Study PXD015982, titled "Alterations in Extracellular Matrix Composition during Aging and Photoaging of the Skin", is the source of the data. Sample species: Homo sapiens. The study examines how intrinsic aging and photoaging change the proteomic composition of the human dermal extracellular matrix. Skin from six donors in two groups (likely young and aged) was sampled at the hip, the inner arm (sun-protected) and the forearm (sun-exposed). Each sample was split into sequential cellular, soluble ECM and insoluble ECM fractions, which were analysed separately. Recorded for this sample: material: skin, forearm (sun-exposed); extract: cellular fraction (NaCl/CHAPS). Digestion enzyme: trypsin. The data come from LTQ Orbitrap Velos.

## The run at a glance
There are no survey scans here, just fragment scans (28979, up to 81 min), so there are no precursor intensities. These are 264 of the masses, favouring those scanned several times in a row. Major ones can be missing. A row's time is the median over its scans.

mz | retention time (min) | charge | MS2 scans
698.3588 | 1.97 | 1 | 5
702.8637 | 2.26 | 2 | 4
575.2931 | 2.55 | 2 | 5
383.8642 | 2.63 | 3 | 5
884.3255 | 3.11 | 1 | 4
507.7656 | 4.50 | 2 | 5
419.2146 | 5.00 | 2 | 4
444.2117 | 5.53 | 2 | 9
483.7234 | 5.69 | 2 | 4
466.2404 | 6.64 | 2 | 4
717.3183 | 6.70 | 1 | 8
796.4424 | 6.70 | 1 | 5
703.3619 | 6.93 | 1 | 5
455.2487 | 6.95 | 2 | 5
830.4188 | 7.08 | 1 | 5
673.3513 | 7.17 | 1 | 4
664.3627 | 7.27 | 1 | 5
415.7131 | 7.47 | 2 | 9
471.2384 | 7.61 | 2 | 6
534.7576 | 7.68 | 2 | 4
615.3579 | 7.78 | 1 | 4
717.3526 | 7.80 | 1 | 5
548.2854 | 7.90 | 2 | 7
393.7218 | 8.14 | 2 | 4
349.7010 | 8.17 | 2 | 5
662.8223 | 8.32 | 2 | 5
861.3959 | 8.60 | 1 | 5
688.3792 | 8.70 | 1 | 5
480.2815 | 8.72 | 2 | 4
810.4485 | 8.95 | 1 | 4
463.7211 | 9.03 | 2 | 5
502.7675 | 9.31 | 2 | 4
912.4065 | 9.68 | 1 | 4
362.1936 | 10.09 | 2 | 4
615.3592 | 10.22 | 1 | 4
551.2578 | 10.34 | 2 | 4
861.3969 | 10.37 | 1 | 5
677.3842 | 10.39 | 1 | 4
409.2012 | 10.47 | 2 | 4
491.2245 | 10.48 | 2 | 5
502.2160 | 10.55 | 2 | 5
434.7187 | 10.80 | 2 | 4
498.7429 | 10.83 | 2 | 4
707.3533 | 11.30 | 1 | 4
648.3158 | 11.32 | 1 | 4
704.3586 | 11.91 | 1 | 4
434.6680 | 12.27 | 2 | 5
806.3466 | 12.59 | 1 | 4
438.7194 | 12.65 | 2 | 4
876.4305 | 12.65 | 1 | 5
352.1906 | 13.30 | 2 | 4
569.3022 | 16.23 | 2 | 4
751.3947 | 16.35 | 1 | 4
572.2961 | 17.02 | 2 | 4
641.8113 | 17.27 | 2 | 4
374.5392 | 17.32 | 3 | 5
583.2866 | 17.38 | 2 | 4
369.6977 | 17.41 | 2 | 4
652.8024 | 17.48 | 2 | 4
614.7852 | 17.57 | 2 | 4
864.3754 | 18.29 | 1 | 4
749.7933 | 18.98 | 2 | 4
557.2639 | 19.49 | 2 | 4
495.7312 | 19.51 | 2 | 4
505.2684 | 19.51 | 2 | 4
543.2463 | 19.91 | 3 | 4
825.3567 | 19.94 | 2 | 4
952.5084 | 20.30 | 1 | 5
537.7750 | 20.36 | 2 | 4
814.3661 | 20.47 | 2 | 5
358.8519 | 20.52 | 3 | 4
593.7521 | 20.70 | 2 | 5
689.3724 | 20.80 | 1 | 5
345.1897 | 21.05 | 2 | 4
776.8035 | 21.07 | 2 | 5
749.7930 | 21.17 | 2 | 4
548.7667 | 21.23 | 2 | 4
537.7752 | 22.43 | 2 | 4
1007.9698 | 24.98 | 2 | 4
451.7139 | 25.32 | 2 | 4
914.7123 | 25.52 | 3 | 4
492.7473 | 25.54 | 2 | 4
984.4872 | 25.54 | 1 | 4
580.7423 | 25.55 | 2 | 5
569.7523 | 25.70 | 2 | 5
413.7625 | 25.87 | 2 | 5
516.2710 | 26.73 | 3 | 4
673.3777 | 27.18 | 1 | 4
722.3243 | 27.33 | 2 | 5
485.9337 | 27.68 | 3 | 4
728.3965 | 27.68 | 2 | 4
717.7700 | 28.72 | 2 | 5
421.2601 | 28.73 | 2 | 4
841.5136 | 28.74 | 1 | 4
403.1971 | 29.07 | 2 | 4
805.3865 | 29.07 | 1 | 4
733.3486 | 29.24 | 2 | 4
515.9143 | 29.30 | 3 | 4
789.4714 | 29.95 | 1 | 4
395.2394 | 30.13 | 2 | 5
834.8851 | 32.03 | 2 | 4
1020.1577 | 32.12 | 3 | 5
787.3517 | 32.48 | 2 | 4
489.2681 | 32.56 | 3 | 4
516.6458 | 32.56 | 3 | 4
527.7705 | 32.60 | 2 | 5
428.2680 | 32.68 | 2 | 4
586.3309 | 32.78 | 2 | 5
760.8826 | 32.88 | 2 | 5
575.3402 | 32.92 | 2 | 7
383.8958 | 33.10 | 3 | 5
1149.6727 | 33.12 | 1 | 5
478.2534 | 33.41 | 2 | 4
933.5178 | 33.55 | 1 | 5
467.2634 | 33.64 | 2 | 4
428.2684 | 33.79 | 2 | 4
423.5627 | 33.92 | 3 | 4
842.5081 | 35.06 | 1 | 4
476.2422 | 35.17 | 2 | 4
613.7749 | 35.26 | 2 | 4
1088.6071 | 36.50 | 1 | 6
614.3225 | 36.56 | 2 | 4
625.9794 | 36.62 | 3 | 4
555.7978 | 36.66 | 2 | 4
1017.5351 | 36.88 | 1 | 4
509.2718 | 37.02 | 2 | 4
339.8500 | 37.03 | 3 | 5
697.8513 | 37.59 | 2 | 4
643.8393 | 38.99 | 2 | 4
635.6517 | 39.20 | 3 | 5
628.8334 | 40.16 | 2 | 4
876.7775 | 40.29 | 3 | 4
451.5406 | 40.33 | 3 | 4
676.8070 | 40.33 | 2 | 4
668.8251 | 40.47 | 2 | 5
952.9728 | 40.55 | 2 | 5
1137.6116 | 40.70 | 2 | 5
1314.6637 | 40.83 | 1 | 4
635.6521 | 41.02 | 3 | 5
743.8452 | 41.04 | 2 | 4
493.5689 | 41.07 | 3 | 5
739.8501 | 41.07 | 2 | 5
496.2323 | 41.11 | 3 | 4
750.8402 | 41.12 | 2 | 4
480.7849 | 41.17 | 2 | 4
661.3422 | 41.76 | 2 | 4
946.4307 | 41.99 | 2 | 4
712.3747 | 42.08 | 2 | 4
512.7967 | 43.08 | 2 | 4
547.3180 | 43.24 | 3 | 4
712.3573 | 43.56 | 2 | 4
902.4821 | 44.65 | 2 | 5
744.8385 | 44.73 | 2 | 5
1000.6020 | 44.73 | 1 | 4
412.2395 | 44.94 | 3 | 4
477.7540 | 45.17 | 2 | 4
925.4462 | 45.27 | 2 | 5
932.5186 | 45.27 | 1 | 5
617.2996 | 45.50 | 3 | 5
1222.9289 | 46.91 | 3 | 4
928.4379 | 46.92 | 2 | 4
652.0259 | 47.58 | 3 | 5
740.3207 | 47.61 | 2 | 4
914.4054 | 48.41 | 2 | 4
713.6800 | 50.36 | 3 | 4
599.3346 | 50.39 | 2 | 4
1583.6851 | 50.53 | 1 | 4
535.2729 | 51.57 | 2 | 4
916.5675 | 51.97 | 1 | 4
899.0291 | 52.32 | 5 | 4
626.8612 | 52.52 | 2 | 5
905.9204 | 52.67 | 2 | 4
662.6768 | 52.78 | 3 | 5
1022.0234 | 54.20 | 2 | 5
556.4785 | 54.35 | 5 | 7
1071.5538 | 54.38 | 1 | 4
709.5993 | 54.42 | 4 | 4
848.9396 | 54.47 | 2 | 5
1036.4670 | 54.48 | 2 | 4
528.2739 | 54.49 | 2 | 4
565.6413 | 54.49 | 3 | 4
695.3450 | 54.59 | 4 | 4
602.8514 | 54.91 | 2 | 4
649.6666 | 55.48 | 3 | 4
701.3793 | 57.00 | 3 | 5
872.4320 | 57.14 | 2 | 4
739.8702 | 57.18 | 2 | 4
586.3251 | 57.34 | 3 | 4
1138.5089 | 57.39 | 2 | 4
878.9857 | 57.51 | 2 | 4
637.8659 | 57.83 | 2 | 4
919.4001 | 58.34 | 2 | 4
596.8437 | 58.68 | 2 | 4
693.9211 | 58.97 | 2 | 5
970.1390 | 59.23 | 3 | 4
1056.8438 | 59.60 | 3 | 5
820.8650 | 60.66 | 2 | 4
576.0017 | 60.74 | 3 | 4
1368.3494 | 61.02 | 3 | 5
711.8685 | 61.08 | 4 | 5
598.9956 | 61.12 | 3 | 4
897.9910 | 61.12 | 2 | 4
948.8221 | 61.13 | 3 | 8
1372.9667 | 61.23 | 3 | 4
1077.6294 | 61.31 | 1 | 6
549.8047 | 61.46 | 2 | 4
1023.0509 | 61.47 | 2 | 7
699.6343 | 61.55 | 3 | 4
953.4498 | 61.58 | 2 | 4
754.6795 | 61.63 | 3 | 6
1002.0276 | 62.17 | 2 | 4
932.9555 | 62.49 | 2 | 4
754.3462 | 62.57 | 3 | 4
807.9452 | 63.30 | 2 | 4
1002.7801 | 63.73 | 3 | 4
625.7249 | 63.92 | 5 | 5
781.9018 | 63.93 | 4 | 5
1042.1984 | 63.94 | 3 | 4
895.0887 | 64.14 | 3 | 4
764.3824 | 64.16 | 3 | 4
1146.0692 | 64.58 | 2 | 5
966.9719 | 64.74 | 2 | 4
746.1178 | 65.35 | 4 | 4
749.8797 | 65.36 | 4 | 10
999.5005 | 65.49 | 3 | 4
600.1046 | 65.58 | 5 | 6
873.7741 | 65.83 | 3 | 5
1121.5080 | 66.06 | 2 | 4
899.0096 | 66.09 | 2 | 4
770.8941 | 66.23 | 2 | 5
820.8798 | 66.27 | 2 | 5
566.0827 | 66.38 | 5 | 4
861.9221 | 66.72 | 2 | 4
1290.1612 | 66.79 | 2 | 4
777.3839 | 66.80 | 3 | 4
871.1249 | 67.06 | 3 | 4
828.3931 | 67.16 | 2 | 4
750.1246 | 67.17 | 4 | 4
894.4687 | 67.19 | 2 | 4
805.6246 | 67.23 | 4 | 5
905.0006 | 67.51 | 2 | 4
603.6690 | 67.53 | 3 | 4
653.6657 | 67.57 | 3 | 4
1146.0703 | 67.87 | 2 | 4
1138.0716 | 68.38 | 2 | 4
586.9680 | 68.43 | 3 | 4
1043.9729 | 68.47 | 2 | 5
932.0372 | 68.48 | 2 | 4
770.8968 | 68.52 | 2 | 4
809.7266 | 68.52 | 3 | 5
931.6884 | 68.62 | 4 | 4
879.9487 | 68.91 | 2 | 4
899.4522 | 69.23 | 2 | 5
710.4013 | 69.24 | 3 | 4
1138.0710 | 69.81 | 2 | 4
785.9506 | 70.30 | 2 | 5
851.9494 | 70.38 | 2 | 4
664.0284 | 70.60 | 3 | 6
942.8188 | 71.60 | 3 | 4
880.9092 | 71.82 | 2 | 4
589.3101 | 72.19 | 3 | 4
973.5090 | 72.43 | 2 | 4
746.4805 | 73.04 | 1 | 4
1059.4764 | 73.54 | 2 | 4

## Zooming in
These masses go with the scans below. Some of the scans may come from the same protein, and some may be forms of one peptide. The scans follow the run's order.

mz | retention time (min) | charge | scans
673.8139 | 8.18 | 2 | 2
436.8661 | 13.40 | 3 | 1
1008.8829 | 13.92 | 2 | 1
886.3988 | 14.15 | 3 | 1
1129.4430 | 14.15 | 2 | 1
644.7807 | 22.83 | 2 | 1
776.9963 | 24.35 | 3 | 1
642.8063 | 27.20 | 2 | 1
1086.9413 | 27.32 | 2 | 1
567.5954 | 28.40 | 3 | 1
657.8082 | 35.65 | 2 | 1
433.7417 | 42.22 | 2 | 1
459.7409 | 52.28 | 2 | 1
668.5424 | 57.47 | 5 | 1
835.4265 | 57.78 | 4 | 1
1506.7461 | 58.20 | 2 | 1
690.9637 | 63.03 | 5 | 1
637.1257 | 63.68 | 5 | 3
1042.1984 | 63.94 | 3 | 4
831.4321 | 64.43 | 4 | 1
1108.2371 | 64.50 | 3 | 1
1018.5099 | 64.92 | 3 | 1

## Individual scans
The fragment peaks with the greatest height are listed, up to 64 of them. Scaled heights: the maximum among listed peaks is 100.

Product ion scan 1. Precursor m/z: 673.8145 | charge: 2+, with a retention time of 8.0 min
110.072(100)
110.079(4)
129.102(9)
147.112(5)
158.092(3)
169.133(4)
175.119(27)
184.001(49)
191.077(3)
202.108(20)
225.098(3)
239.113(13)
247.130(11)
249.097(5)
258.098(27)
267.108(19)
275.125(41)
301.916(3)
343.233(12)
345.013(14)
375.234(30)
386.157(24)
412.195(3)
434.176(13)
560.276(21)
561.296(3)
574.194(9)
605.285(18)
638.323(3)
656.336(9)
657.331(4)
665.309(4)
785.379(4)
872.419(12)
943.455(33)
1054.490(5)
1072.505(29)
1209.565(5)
Peak annotations:
ion	m/z
imm. H	110.072
y1-NH3	158.092
y1	175.119
SH internal	225.098
HE-CO internal	239.113
a2	247.130
HE-H2O internal	249.097
HE internal	267.108
b2	275.125
y3	375.234
b3-H2O	386.157
y5	561.296
y11 2+	605.285
precursor-NH3 2+	665.309
y7	785.379
y8	872.419
y9	943.455
y10-H2O	1054.490
y10	1072.505
y11	1209.565
First choice: HHEASSHADISR
Posterior probability: 0.99
Protein: Filaggrin (FLG, P20930)

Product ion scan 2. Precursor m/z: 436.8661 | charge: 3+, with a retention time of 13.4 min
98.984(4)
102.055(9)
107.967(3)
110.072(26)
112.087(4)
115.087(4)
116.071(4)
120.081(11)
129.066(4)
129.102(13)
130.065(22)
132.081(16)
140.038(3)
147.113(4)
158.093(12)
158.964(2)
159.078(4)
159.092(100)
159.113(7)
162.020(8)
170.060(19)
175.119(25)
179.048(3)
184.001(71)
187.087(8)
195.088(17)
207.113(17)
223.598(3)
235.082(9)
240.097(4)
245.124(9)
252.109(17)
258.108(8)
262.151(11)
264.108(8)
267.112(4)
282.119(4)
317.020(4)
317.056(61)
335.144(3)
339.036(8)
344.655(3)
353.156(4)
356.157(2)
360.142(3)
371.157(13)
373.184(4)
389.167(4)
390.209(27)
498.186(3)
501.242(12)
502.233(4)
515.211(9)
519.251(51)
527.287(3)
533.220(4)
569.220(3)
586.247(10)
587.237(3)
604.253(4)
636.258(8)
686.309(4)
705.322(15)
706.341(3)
Peak annotations:
ion	m/z
imm. E	102.055
imm. H	110.072
imm. R-NH3	112.087
y1-NH3	158.093
SA internal	159.078
imm. W	159.092
y1	175.119
b3 2+	195.088
b4 2+	223.598
b2-NH3	235.082
y2-NH3	245.124
b2	252.109
b5-H2O 2+	258.108
y2	262.151
HGS-H2O internal	264.108
b5 2+	267.112
HGS internal	282.119
y5-NH3 2+	344.655
HGSA internal	353.156
b3-H2O	371.157
y3-NH3	373.184
b3	389.167
y3	390.209
y4-H2O	501.242
y4-NH3	502.233
b5-H2O	515.211
y4	519.251
b5	533.220
b6-H2O	586.247
b6-NH3	587.237
b6	604.253
y5	705.322
First choice: NHHGSAWEQSR
Posterior probability: 0.99
Protein: Filaggrin (FLG, P20930)

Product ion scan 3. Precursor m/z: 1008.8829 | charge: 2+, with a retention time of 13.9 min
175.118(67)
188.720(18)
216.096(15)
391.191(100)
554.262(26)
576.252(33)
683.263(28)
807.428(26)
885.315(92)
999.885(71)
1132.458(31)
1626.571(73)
Peak annotations:
ion	m/z
y1	175.118
SQ internal	216.096
y3	391.191
b7	683.263
b9	885.315
precursor-H2O 2+	999.885
b16	1626.571
First choice: GSSVSQDSDSEGHSEDSER and a sodium ion in place of a proton (+21.982 Da), position not fixed by the fragments
Posterior probability: 0.40
Protein: Filaggrin (FLG, P20930), if the peptide is right

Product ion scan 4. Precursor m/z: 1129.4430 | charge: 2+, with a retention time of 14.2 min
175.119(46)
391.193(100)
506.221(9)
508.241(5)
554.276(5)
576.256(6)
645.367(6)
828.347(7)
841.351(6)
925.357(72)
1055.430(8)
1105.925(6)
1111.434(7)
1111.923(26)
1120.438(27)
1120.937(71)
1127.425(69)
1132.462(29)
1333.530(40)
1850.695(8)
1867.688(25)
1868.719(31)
Peak annotations:
ion	m/z
y1	175.119
y3	391.193
y4	506.221
y7-H2O	841.351
b9	925.357
precursor-H2O 2+	1120.438
precursor-NH3 2+	1120.937
b11	1127.425
y12	1333.530
b18	1867.688
First choice: NQGSSVSQDSDSQGHSEDSER with a sodium ion in place of a proton (+21.982 Da); the site is not settled
Posterior probability: 0.40
Protein: Filaggrin (FLG, P20930), if the peptide is right

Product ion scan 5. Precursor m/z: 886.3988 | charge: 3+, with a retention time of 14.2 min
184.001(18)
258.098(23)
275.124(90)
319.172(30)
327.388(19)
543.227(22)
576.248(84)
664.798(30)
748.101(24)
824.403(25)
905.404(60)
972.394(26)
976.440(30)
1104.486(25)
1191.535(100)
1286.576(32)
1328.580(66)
Peak annotations:
ion	m/z
b2	275.124
y3	319.172
b12 2+	664.798
y9	905.404
b9	972.394
y10	976.440
y11	1104.486
y12	1191.535
y13	1328.580
First choice: HHEASSHADISRHSQAGQGQSEGSR picked at isotope +1
Posterior probability: 0.70
Alternative assignments: HHEASSHADISRHSQ[+0.9840]AGQGQSEGSR 0.20
A deamidated peptide is hard to tell from a heavier isotope of the unmodified one.
Protein: Filaggrin (FLG, P20930)

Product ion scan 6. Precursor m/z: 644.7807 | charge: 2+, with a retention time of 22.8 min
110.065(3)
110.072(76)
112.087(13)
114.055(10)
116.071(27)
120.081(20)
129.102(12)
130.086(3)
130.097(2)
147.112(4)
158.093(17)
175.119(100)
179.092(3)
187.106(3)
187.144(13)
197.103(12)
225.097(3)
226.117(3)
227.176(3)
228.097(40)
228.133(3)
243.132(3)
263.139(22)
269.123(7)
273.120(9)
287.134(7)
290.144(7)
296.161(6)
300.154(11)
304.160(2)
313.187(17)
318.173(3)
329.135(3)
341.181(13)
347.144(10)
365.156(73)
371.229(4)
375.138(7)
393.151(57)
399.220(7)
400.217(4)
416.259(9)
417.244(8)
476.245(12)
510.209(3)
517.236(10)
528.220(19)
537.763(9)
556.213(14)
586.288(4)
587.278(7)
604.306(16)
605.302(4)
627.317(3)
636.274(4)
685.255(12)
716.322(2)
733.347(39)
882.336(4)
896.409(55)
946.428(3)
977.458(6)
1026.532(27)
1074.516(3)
Peak annotations:
ion	m/z
imm. H	110.072
imm. R-NH3	112.087
y1-NH3	158.093
y1	175.119
SV internal	187.106
SH-CO internal	197.103
SH internal	225.097
a3	228.097
y2-NH3	273.120
y2	290.144
a4	365.156
b4-H2O	375.138
b4	393.151
y4	476.245
y8 2+	517.236
a5	528.220
b5	556.213
y5-H2O	586.288
y5-NH3	587.278
y5	604.306
b6	685.255
y6-NH3	716.322
y6	733.347
b8-H2O	882.336
y7	896.409
First choice: [-17.0265]-QGSHYEQSVDR
Posterior probability: 0.99
Protein: Filaggrin (FLG, P20930)

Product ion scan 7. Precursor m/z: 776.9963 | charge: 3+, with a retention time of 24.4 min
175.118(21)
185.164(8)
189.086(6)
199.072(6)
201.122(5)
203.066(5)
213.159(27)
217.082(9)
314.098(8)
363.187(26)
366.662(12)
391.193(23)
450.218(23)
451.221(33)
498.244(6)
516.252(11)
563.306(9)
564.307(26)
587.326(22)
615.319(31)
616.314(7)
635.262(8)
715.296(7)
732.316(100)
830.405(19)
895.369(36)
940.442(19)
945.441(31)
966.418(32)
Peak annotations:
ion	m/z
y1	175.118
SE-CO internal	189.086
SE-H2O internal	199.072
DS internal	203.066
SE internal	217.082
y6 2+	366.662
y3	391.193
b5-H2O	498.244
b5	516.252
a6	587.326
b6	615.319
y5	635.262
y6-NH3	715.296
y6	732.316
b8	830.405
y7	895.369
b9	945.441
y8	966.418
First choice: RQGSSVSQDSDSEAYPEDSER
Posterior probability: 0.99
Protein: Filaggrin (FLG, P20930)

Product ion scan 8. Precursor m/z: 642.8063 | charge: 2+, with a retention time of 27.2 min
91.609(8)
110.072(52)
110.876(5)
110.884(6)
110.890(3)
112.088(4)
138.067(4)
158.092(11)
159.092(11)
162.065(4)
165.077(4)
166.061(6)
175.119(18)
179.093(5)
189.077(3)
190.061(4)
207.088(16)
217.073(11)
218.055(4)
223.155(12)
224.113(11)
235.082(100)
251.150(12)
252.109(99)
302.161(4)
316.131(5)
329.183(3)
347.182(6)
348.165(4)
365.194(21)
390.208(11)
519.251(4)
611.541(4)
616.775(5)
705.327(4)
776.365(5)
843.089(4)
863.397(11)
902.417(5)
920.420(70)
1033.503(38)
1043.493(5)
Peak annotations:
ion	m/z
imm. H	110.072
imm. R-NH3	112.088
y1-NH3	158.092
imm. W	159.092
y1	175.119
HL-CO internal	223.155
a2	224.113
b2-NH3	235.082
HL internal	251.150
b2	252.109
WE internal	316.131
LGSA internal	329.183
b3-H2O	347.182
b3-NH3	348.165
b3	365.194
y3	390.208
y4	519.251
y5	705.327
y6	776.365
y7	863.397
y8-H2O	902.417
y8	920.420
y9	1033.503
First choice: NHLGSAWEQSR
Posterior probability: 0.99
Protein: Filaggrin (FLG, P20930)

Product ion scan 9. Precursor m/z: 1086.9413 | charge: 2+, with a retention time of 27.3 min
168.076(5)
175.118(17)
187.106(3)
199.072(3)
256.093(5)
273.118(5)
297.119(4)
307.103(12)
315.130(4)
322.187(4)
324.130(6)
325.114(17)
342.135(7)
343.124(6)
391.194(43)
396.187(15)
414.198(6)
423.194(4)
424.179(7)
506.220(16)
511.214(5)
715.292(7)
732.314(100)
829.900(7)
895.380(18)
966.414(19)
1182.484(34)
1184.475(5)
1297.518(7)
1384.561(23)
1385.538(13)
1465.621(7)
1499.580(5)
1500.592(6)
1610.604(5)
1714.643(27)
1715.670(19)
Relative to scan 7, the neutral mass is about 156.10 Da lighter. Recurring here: scan 7's y1, y3, y6, y7 and y8.
Peak annotations:
ion	m/z
b2-H2O	168.076
y1	175.118
SV internal	187.106
b3-NH3	256.093
b3	273.118
b4-H2O	342.135
b4-NH3	343.124
y3	391.194
y4	506.220
y6-NH3	715.292
y6	732.314
y7	895.380
y8	966.414
y10	1182.484
y11	1297.518
y12	1384.561
y13	1499.580
y13 M+1	1500.592
y14-NH3	1610.604
y15	1714.643
First choice: QGSSVSQDSDSEAYPEDSER
Posterior probability: 0.99
Protein: Filaggrin (FLG, P20930)

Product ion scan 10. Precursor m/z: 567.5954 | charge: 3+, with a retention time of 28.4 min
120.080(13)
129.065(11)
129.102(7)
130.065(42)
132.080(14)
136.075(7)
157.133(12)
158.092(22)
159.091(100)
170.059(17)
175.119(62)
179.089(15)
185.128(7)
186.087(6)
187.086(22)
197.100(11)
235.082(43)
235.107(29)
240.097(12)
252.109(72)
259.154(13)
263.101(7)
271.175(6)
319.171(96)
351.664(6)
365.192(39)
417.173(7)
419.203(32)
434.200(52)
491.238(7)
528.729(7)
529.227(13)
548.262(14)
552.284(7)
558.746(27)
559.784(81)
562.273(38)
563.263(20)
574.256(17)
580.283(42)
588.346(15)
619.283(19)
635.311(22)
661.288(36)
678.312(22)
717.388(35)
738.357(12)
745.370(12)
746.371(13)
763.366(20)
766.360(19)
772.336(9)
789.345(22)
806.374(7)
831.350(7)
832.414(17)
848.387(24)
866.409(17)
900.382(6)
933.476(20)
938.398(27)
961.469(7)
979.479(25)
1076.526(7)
Compared with scan 8, this peptide measures about 416.17 Da heavier. The peaks in common include scan 8's b2, b3 and y1. Moved by the same mass: scan 8's y3 to 806.374 (y7 here).
Peak annotations:
ion	m/z
y1-NH3	158.092
imm. W	159.091
y1	175.119
b2-NH3	235.082
b2	252.109
y3	319.171
b3	365.192
y4-NH3	417.173
y4	434.200
b5-H2O	491.238
a6	552.284
b6-H2O	562.273
y5-NH3	574.256
b6	580.283
y6-NH3	661.288
y6	678.312
b7	766.360
y7-NH3	789.345
y7	806.374
First choice: NHLGSAWEQSR[+0.9840]DGSR
Posterior probability: 0.90
Protein: Filaggrin (FLG, P20930)

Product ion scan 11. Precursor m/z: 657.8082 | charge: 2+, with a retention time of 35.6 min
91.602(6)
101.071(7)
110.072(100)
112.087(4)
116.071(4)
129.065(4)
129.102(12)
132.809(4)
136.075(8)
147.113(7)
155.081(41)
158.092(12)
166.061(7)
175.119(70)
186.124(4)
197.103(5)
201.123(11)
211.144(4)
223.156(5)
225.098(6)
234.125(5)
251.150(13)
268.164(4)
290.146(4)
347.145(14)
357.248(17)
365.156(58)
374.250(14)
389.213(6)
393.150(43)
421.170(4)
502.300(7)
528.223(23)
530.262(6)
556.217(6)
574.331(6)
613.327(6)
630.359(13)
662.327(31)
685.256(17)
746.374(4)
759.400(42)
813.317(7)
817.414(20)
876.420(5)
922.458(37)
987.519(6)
Peak annotations:
ion	m/z
imm. Q	101.071
imm. H	110.072
imm. R-NH3	112.087
imm. Y	136.075
y1-NH3	158.092
y1	175.119
SH-CO internal	197.103
SH internal	225.098
y2	290.146
a4	365.156
y3	389.213
b4	393.150
YEQ internal	421.170
y4	502.300
a5	528.223
y8 2+	530.262
b5	556.217
y5-NH3	613.327
y5	630.359
b6	685.256
y6	759.400
b7	813.317
y7	922.458
First choice: [-17.0265]-QGSHYEQLVDR
Posterior probability: 0.99
Protein: Filaggrin (FLG, P20930)

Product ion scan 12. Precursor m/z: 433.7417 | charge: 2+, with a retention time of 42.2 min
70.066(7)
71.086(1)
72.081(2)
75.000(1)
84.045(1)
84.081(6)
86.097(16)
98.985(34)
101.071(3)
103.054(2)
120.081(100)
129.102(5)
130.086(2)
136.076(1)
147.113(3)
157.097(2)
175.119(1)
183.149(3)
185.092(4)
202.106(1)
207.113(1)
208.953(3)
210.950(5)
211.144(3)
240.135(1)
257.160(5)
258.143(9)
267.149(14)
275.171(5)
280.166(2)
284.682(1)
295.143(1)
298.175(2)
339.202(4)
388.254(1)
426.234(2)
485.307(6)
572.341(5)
Peak annotations:
ion	m/z
imm. P	70.066
imm. Q-NH3	84.045
imm. K-NH3	84.081
imm. L/I	86.097
imm. Q	101.071
imm. F	120.081
y1-H2O	129.102
y1-NH3	130.086
y1	147.113
SP-CO internal	157.097
PL-CO internal	183.149
SP internal	185.092
PL internal	211.144
y2-H2O	257.160
y2-NH3	258.143
a2	267.149
y2	275.171
SPL-H2O internal	280.166
b2	295.143
SPL internal	298.175
PLQ internal	339.202
y3	388.254
SPLQ internal	426.234
y4	485.307
y5	572.341
First choice: FFSPLQK
Posterior probability: 0.99
Protein: 2,4-dienoyl-CoA reductase [(3E)-enoyl-CoA-producing], mitochondrial (DECR1, Q16698)

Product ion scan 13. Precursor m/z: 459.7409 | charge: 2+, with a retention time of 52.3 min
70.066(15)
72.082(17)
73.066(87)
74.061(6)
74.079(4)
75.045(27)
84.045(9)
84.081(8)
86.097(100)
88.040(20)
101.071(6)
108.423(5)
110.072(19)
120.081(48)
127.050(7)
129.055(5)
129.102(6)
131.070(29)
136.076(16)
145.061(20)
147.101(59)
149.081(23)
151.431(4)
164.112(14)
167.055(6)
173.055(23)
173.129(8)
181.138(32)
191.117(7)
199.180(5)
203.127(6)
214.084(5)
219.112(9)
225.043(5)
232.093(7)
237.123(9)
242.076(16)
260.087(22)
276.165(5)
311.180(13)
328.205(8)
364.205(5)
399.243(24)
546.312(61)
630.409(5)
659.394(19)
Peak annotations: no assignments
First choice: unassigned

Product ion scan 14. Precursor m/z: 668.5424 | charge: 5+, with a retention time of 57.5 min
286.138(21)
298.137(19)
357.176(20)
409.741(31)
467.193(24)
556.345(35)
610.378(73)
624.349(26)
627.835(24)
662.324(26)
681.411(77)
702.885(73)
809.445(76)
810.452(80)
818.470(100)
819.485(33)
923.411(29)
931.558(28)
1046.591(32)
Peak annotations:
ion	m/z
b3	286.138
b4	357.176
y6 2+	409.741
y4	610.378
y5	681.411
y12 2+	702.885
y6	818.470
y7	931.558
y8	1046.591
First choice: VADALTNAVAHVDDM[+15.9949]PNALSALSDLHAHK[+57.0215]LR
Posterior probability: 0.25
Alternative assignments: VADALTNAVAHVDDM[+15.9949]PNALSALSDLHAH[+57.0215]KLR 0.05
The doubt is over which residue is modified.
Protein: Hemoglobin subunit alpha (HBA1, P69905) (or a close relative), if the peptide is right

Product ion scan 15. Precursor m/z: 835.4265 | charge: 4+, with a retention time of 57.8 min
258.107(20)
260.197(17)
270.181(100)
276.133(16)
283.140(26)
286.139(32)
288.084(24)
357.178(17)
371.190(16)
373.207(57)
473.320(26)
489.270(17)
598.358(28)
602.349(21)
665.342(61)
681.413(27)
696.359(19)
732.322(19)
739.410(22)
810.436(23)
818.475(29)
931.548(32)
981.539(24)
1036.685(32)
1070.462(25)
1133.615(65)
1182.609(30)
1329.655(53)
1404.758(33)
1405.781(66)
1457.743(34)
Peak annotations:
ion	m/z
ADA internal	258.107
PNA internal	283.140
b3	286.139
b4	357.178
ADAL internal	371.190
y3	473.320
y5	681.413
y6	818.475
y7	931.548
y9	1133.615
b26 2+	1329.655
y12	1404.758
First choice: VADALTNAVAHVDDM[+15.9949]PNALSALSDLHAHK[+57.0215]LR
Posterior probability: 0.25
Alternative assignments: VADALTNAVAHVDDMP[+15.9949]NALSALSDLHAHK[+57.0215]LR 0.10
The doubt is over which residue is modified.
Protein: Hemoglobin subunit alpha (HBA1, P69905) (or a close relative), if the peptide is right

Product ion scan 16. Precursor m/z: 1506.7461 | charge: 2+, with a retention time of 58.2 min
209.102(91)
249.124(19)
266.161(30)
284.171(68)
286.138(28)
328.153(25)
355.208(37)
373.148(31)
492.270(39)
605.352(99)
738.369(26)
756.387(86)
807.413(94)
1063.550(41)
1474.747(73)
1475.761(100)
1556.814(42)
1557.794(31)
Peak annotations:
ion	m/z
AH internal	209.102
y2-H2O	266.161
y2	284.171
b3	286.138
y3	355.208
y4	492.270
y5	605.352
b8-H2O	738.369
b8	756.387
y7	807.413
b11	1063.550
precursor-CH4SO 2+	1474.747
y15-CH4SO	1556.814
First choice: VADALTNAVAHVDDM[+15.9949]PNALSALSDLHAHK
Posterior probability: 0.90
Protein: Hemoglobin subunit alpha (HBA1, P69905) (or a close relative)

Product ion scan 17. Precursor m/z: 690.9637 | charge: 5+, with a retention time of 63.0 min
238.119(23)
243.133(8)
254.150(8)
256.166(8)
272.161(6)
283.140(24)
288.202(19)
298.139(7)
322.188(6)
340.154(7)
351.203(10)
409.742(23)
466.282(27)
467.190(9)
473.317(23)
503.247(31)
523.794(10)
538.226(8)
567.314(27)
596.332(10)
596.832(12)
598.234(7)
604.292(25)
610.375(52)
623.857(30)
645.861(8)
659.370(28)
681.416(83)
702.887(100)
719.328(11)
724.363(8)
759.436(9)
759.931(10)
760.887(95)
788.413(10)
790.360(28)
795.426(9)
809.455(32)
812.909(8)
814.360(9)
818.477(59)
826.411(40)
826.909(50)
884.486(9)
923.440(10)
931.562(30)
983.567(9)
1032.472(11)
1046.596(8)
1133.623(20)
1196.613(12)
Peak annotations:
ion	m/z
ALS-H2O internal	254.150
ALS internal	272.161
PNA internal	283.140
y2	288.202
LHA internal	322.188
y6 2+	409.742
y7 2+	466.282
HVDD internal	467.190
y3	473.317
y8 2+	523.794
y9 2+	567.314
b12 2+	596.332
b12 2+ M+1	596.832
y4	610.375
y10 2+	623.857
b13 2+	645.861
y11 2+	659.370
y5	681.416
y12 2+	702.887
y13 2+	759.436
y13 2+ M+1	759.931
b15 2+	760.887
b8-H2O	795.426
y6	818.477
b16 2+	826.411
b16 2+ M+1	826.909
b9	884.486
b18-NH3 2+	923.440
y7	931.562
b10	983.567
y8	1046.596
y9	1133.623
First choice: KVADALTNAVAHVDDMPNALSALSDLHAHK[+57.0215]LR
Posterior probability: 0.85
Protein: Hemoglobin subunit alpha (HBA1, P69905) (or a close relative)

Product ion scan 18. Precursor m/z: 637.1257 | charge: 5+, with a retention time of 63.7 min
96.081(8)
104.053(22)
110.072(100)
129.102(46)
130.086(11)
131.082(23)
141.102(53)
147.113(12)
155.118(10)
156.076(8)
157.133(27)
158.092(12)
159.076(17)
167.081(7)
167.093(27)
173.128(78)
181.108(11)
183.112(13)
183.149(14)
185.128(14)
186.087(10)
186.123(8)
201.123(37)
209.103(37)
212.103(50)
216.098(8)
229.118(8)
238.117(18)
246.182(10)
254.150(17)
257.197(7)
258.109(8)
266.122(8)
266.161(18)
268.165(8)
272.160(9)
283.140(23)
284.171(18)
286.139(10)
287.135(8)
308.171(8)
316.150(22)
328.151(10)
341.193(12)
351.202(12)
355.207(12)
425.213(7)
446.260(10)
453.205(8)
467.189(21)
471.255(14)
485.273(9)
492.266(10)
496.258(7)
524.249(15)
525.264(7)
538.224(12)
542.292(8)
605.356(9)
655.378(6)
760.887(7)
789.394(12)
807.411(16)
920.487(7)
Peak annotations:
ion	m/z
imm. M	104.053
imm. H	110.072
y1-H2O	129.102
y1-NH3	130.086
y1	147.113
ALS-H2O internal	254.150
a2	257.197
ADA internal	258.109
y2-H2O	266.161
b2-NH3	268.165
ALS internal	272.160
PNA internal	283.140
y2	284.171
VAD internal	286.139
TNA internal	287.135
VAH internal	308.171
LSD internal	316.150
y3	355.207
SDLH internal	453.205
HVDD internal	467.189
b4	471.255
y4	492.266
b5-NH3	525.264
b5	542.292
y5	605.356
b6	655.378
b15 2+	789.394
y7	807.411
y8	920.487
First choice: K[+57.0215]VADALTNAVAHVDDMPNALSALSDLHAHK
Posterior probability: 0.35
Alternative assignments: [+57.0215]-KVADALTNAVAHVDDMPNALSALSDLHAHK 0.05
The doubt is over which residue is modified.
Protein: Hemoglobin subunit alpha (HBA1, P69905) (or a close relative), if the peptide is right

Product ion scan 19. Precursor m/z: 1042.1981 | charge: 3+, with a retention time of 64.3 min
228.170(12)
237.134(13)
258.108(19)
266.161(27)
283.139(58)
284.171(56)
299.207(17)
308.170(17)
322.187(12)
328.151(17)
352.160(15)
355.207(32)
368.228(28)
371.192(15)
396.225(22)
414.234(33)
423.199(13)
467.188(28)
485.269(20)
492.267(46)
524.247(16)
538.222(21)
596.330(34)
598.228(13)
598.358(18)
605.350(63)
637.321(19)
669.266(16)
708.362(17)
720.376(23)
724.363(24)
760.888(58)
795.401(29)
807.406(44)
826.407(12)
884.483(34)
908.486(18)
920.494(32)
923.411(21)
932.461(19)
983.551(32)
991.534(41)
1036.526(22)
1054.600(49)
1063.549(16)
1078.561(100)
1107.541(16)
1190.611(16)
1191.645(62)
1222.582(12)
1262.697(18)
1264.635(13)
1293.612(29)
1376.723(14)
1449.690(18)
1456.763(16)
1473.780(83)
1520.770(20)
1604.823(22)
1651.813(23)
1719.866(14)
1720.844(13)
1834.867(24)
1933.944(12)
Compared with scan 17, the neutral mass is about 326.21 Da lighter. The peaks in common include scan 17's b9, b10, b12 2+, b15 2+ and b16 2+. Shifted by that mass: scan 17's y4 to 284.171 (y2 here), y5 to 355.207 (y3 here), y6 to 492.267 (y4 here), y7 to 605.350 (y5 here), y8 to 720.376 (y6 here).
Peak annotations:
ion	m/z
b2	228.170
HV internal	237.134
ADA internal	258.108
y2-H2O	266.161
PNA internal	283.139
y2	284.171
b3	299.207
VAH internal	308.170
LHA internal	322.187
HVD internal	352.160
y3	355.207
ADAL internal	371.192
b4-H2O	396.225
b4	414.234
AHVD internal	423.199
HVDD internal	467.188
b5	485.269
y4	492.267
b12 2+	596.330
b6	598.358
y5	605.350
y6	720.376
b15 2+	760.888
y7	807.406
b16 2+	826.407
b9	884.483
y8	920.494
b10	983.551
y9	991.534
precursor-NH3 3+	1036.526
b11	1054.600
y10	1078.561
b12	1191.645
y12	1262.697
y13	1376.723
y14-NH3	1456.763
y14	1473.780
b15	1520.770
y15	1604.823
b16	1651.813
y16	1719.866
y17	1834.867
b19	1933.944
First choice: KVADALTNAVAHVDDMPNALSALSDLHAHK
Posterior probability: 0.99
Protein: Hemoglobin subunit alpha (HBA1, P69905) (or a close relative)

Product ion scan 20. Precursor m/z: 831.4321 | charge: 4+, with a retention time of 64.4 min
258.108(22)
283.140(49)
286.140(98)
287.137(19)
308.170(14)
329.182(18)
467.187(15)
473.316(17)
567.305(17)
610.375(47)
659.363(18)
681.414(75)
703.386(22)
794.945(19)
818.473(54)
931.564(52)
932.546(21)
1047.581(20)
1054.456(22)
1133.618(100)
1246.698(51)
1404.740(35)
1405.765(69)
Peak annotations:
ion	m/z
ADA internal	258.108
PNA internal	283.140
b3	286.140
TNA internal	287.137
VAH internal	308.170
LTN internal	329.182
HVDD internal	467.187
y3	473.316
y9 2+	567.305
y4	610.375
y11 2+	659.363
y5	681.414
y14 2+	794.945
y6	818.473
y7	931.564
y9	1133.618
y10	1246.698
First choice: VADALTNAVAHVDDMPNALSALSDLHAHK[+57.0215]LR
Posterior probability: 0.35
Protein: Hemoglobin subunit alpha (HBA1, P69905) (or a close relative), if the peptide is right

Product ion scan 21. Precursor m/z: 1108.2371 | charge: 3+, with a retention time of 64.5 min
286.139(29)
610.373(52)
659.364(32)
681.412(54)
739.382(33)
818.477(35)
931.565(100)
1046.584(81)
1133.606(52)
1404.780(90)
Peak annotations:
ion	m/z
b3	286.139
y4	610.373
y11 2+	659.364
y5	681.412
y6	818.477
y7	931.565
y8	1046.584
y9	1133.606
y12	1404.780
First choice: VADALTNAVAHVDDMPNALSALSDLHAHK[+57.0215]LR
Posterior probability: 0.30
Alternative assignments: VADALTNAVAHVDDMPNALSALSDLHAH[+57.0215]KLR 0.05
The doubt is over which residue is modified.
Protein: Hemoglobin subunit alpha (HBA1, P69905) (or a close relative), if the peptide is right

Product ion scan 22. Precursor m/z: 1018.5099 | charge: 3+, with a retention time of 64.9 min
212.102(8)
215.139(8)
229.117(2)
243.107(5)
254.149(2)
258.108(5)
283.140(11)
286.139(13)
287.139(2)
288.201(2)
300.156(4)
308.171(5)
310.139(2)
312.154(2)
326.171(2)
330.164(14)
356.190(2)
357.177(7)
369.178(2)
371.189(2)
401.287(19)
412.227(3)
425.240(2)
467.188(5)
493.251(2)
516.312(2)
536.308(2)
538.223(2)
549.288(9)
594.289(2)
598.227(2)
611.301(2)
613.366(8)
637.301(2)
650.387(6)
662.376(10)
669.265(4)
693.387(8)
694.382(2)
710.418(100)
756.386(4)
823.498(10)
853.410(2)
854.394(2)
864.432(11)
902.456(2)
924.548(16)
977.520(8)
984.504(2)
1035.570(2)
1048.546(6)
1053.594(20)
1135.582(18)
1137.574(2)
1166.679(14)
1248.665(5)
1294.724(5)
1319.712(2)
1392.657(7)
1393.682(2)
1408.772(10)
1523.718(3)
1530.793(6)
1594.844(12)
Peak annotations:
ion	m/z
ADA internal	258.108
PNA internal	283.140
b3	286.139
DAL internal	300.156
VAH internal	308.171
NAVA internal	356.190
b4	357.177
ADAL internal	371.189
y3	412.227
HVDD internal	467.188
y4	549.288
y5	662.376
b8	756.386
y7	864.432
y8	977.520
y9	1048.546
y10	1135.582
y11	1248.665
y12	1319.712
b14	1392.657
b15	1523.718
y14	1530.793
First choice: VADALTNAVAHVDDMPNALSALSDLHAH[+57.0215]K
Posterior probability: 0.50
Alternative assignments: VADALTNAVAHVDDMPNALSALSDLHAHK[+57.0215] 0.15
The doubt is over which residue is modified.
Protein: Hemoglobin subunit alpha (HBA1, P69905) (or a close relative), if the peptide is right

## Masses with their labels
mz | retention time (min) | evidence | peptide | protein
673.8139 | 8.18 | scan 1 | HHEASSHADISR | FLG
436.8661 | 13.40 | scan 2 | NHHGSAWEQSR | FLG
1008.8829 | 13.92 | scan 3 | GSSVSQDSDSEGHSEDSER plus a sodium ion in place of a proton (+21.982 Da), site not determined (only a guess) | FLG, if the peptide is right
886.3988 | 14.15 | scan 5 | HHEASSHADISRHSQAGQGQSEGSR picked at isotope +1 (uncertain) | FLG
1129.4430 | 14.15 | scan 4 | NQGSSVSQDSDSQGHSEDSER, carrying a sodium ion in place of a proton (+21.982 Da) at an undetermined site (only a guess) | FLG, if the peptide is right
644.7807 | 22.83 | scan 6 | [-17.0265]-QGSHYEQSVDR | FLG
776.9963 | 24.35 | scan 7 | RQGSSVSQDSDSEAYPEDSER | FLG
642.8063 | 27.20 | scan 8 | NHLGSAWEQSR | FLG
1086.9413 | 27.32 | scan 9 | QGSSVSQDSDSEAYPEDSER | FLG
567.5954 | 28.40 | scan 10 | NHLGSAWEQSR[+0.9840]DGSR | FLG
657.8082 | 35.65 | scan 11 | [-17.0265]-QGSHYEQLVDR | FLG
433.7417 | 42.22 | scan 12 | FFSPLQK | DECR1
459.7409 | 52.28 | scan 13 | unknown | -
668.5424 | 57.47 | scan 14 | VADALTNAVAHVDDM[+15.9949]PNALSALSDLHAHK[+57.0215]LR (only a guess) | HBA1 (or a close relative), if the peptide is right
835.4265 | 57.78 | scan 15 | VADALTNAVAHVDDM[+15.9949]PNALSALSDLHAHK[+57.0215]LR (only a guess) | HBA1 (or a close relative), if the peptide is right
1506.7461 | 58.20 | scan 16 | VADALTNAVAHVDDM[+15.9949]PNALSALSDLHAHK | HBA1 (or a close relative)
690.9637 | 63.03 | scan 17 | KVADALTNAVAHVDDMPNALSALSDLHAHK[+57.0215]LR | HBA1 (or a close relative)
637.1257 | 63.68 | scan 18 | K[+57.0215]VADALTNAVAHVDDMPNALSALSDLHAHK (only a guess) | HBA1 (or a close relative), if the peptide is right
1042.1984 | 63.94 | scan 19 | KVADALTNAVAHVDDMPNALSALSDLHAHK | HBA1 (or a close relative)
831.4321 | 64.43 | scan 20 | VADALTNAVAHVDDMPNALSALSDLHAHK[+57.0215]LR (only a guess) | HBA1 (or a close relative), if the peptide is right
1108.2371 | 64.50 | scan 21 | VADALTNAVAHVDDMPNALSALSDLHAHK[+57.0215]LR (only a guess) | HBA1 (or a close relative), if the peptide is right
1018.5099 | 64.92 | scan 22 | VADALTNAVAHVDDMPNALSALSDLHAH[+57.0215]K (uncertain) | HBA1 (or a close relative), if the peptide is right

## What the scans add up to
- Scans 1, 2, 5, 6, 7, 8, 9, 10 and 11: 9 peptides of Filaggrin (FLG, P20930). These scans cover residues 320-330, 913-937, 1941-1955, 2474-2484, 3446-3456 and 3858-3878 of its 4061 residues. Scans 3 and 4 may belong here too.
- Scans 16, 17 and 19: 3 peptides of Hemoglobin subunit alpha (HBA1, P69905). These scans cover residues 62-93 of its 142 residues. Scans 14, 15, 18, 20, 21 and 22 may belong here too.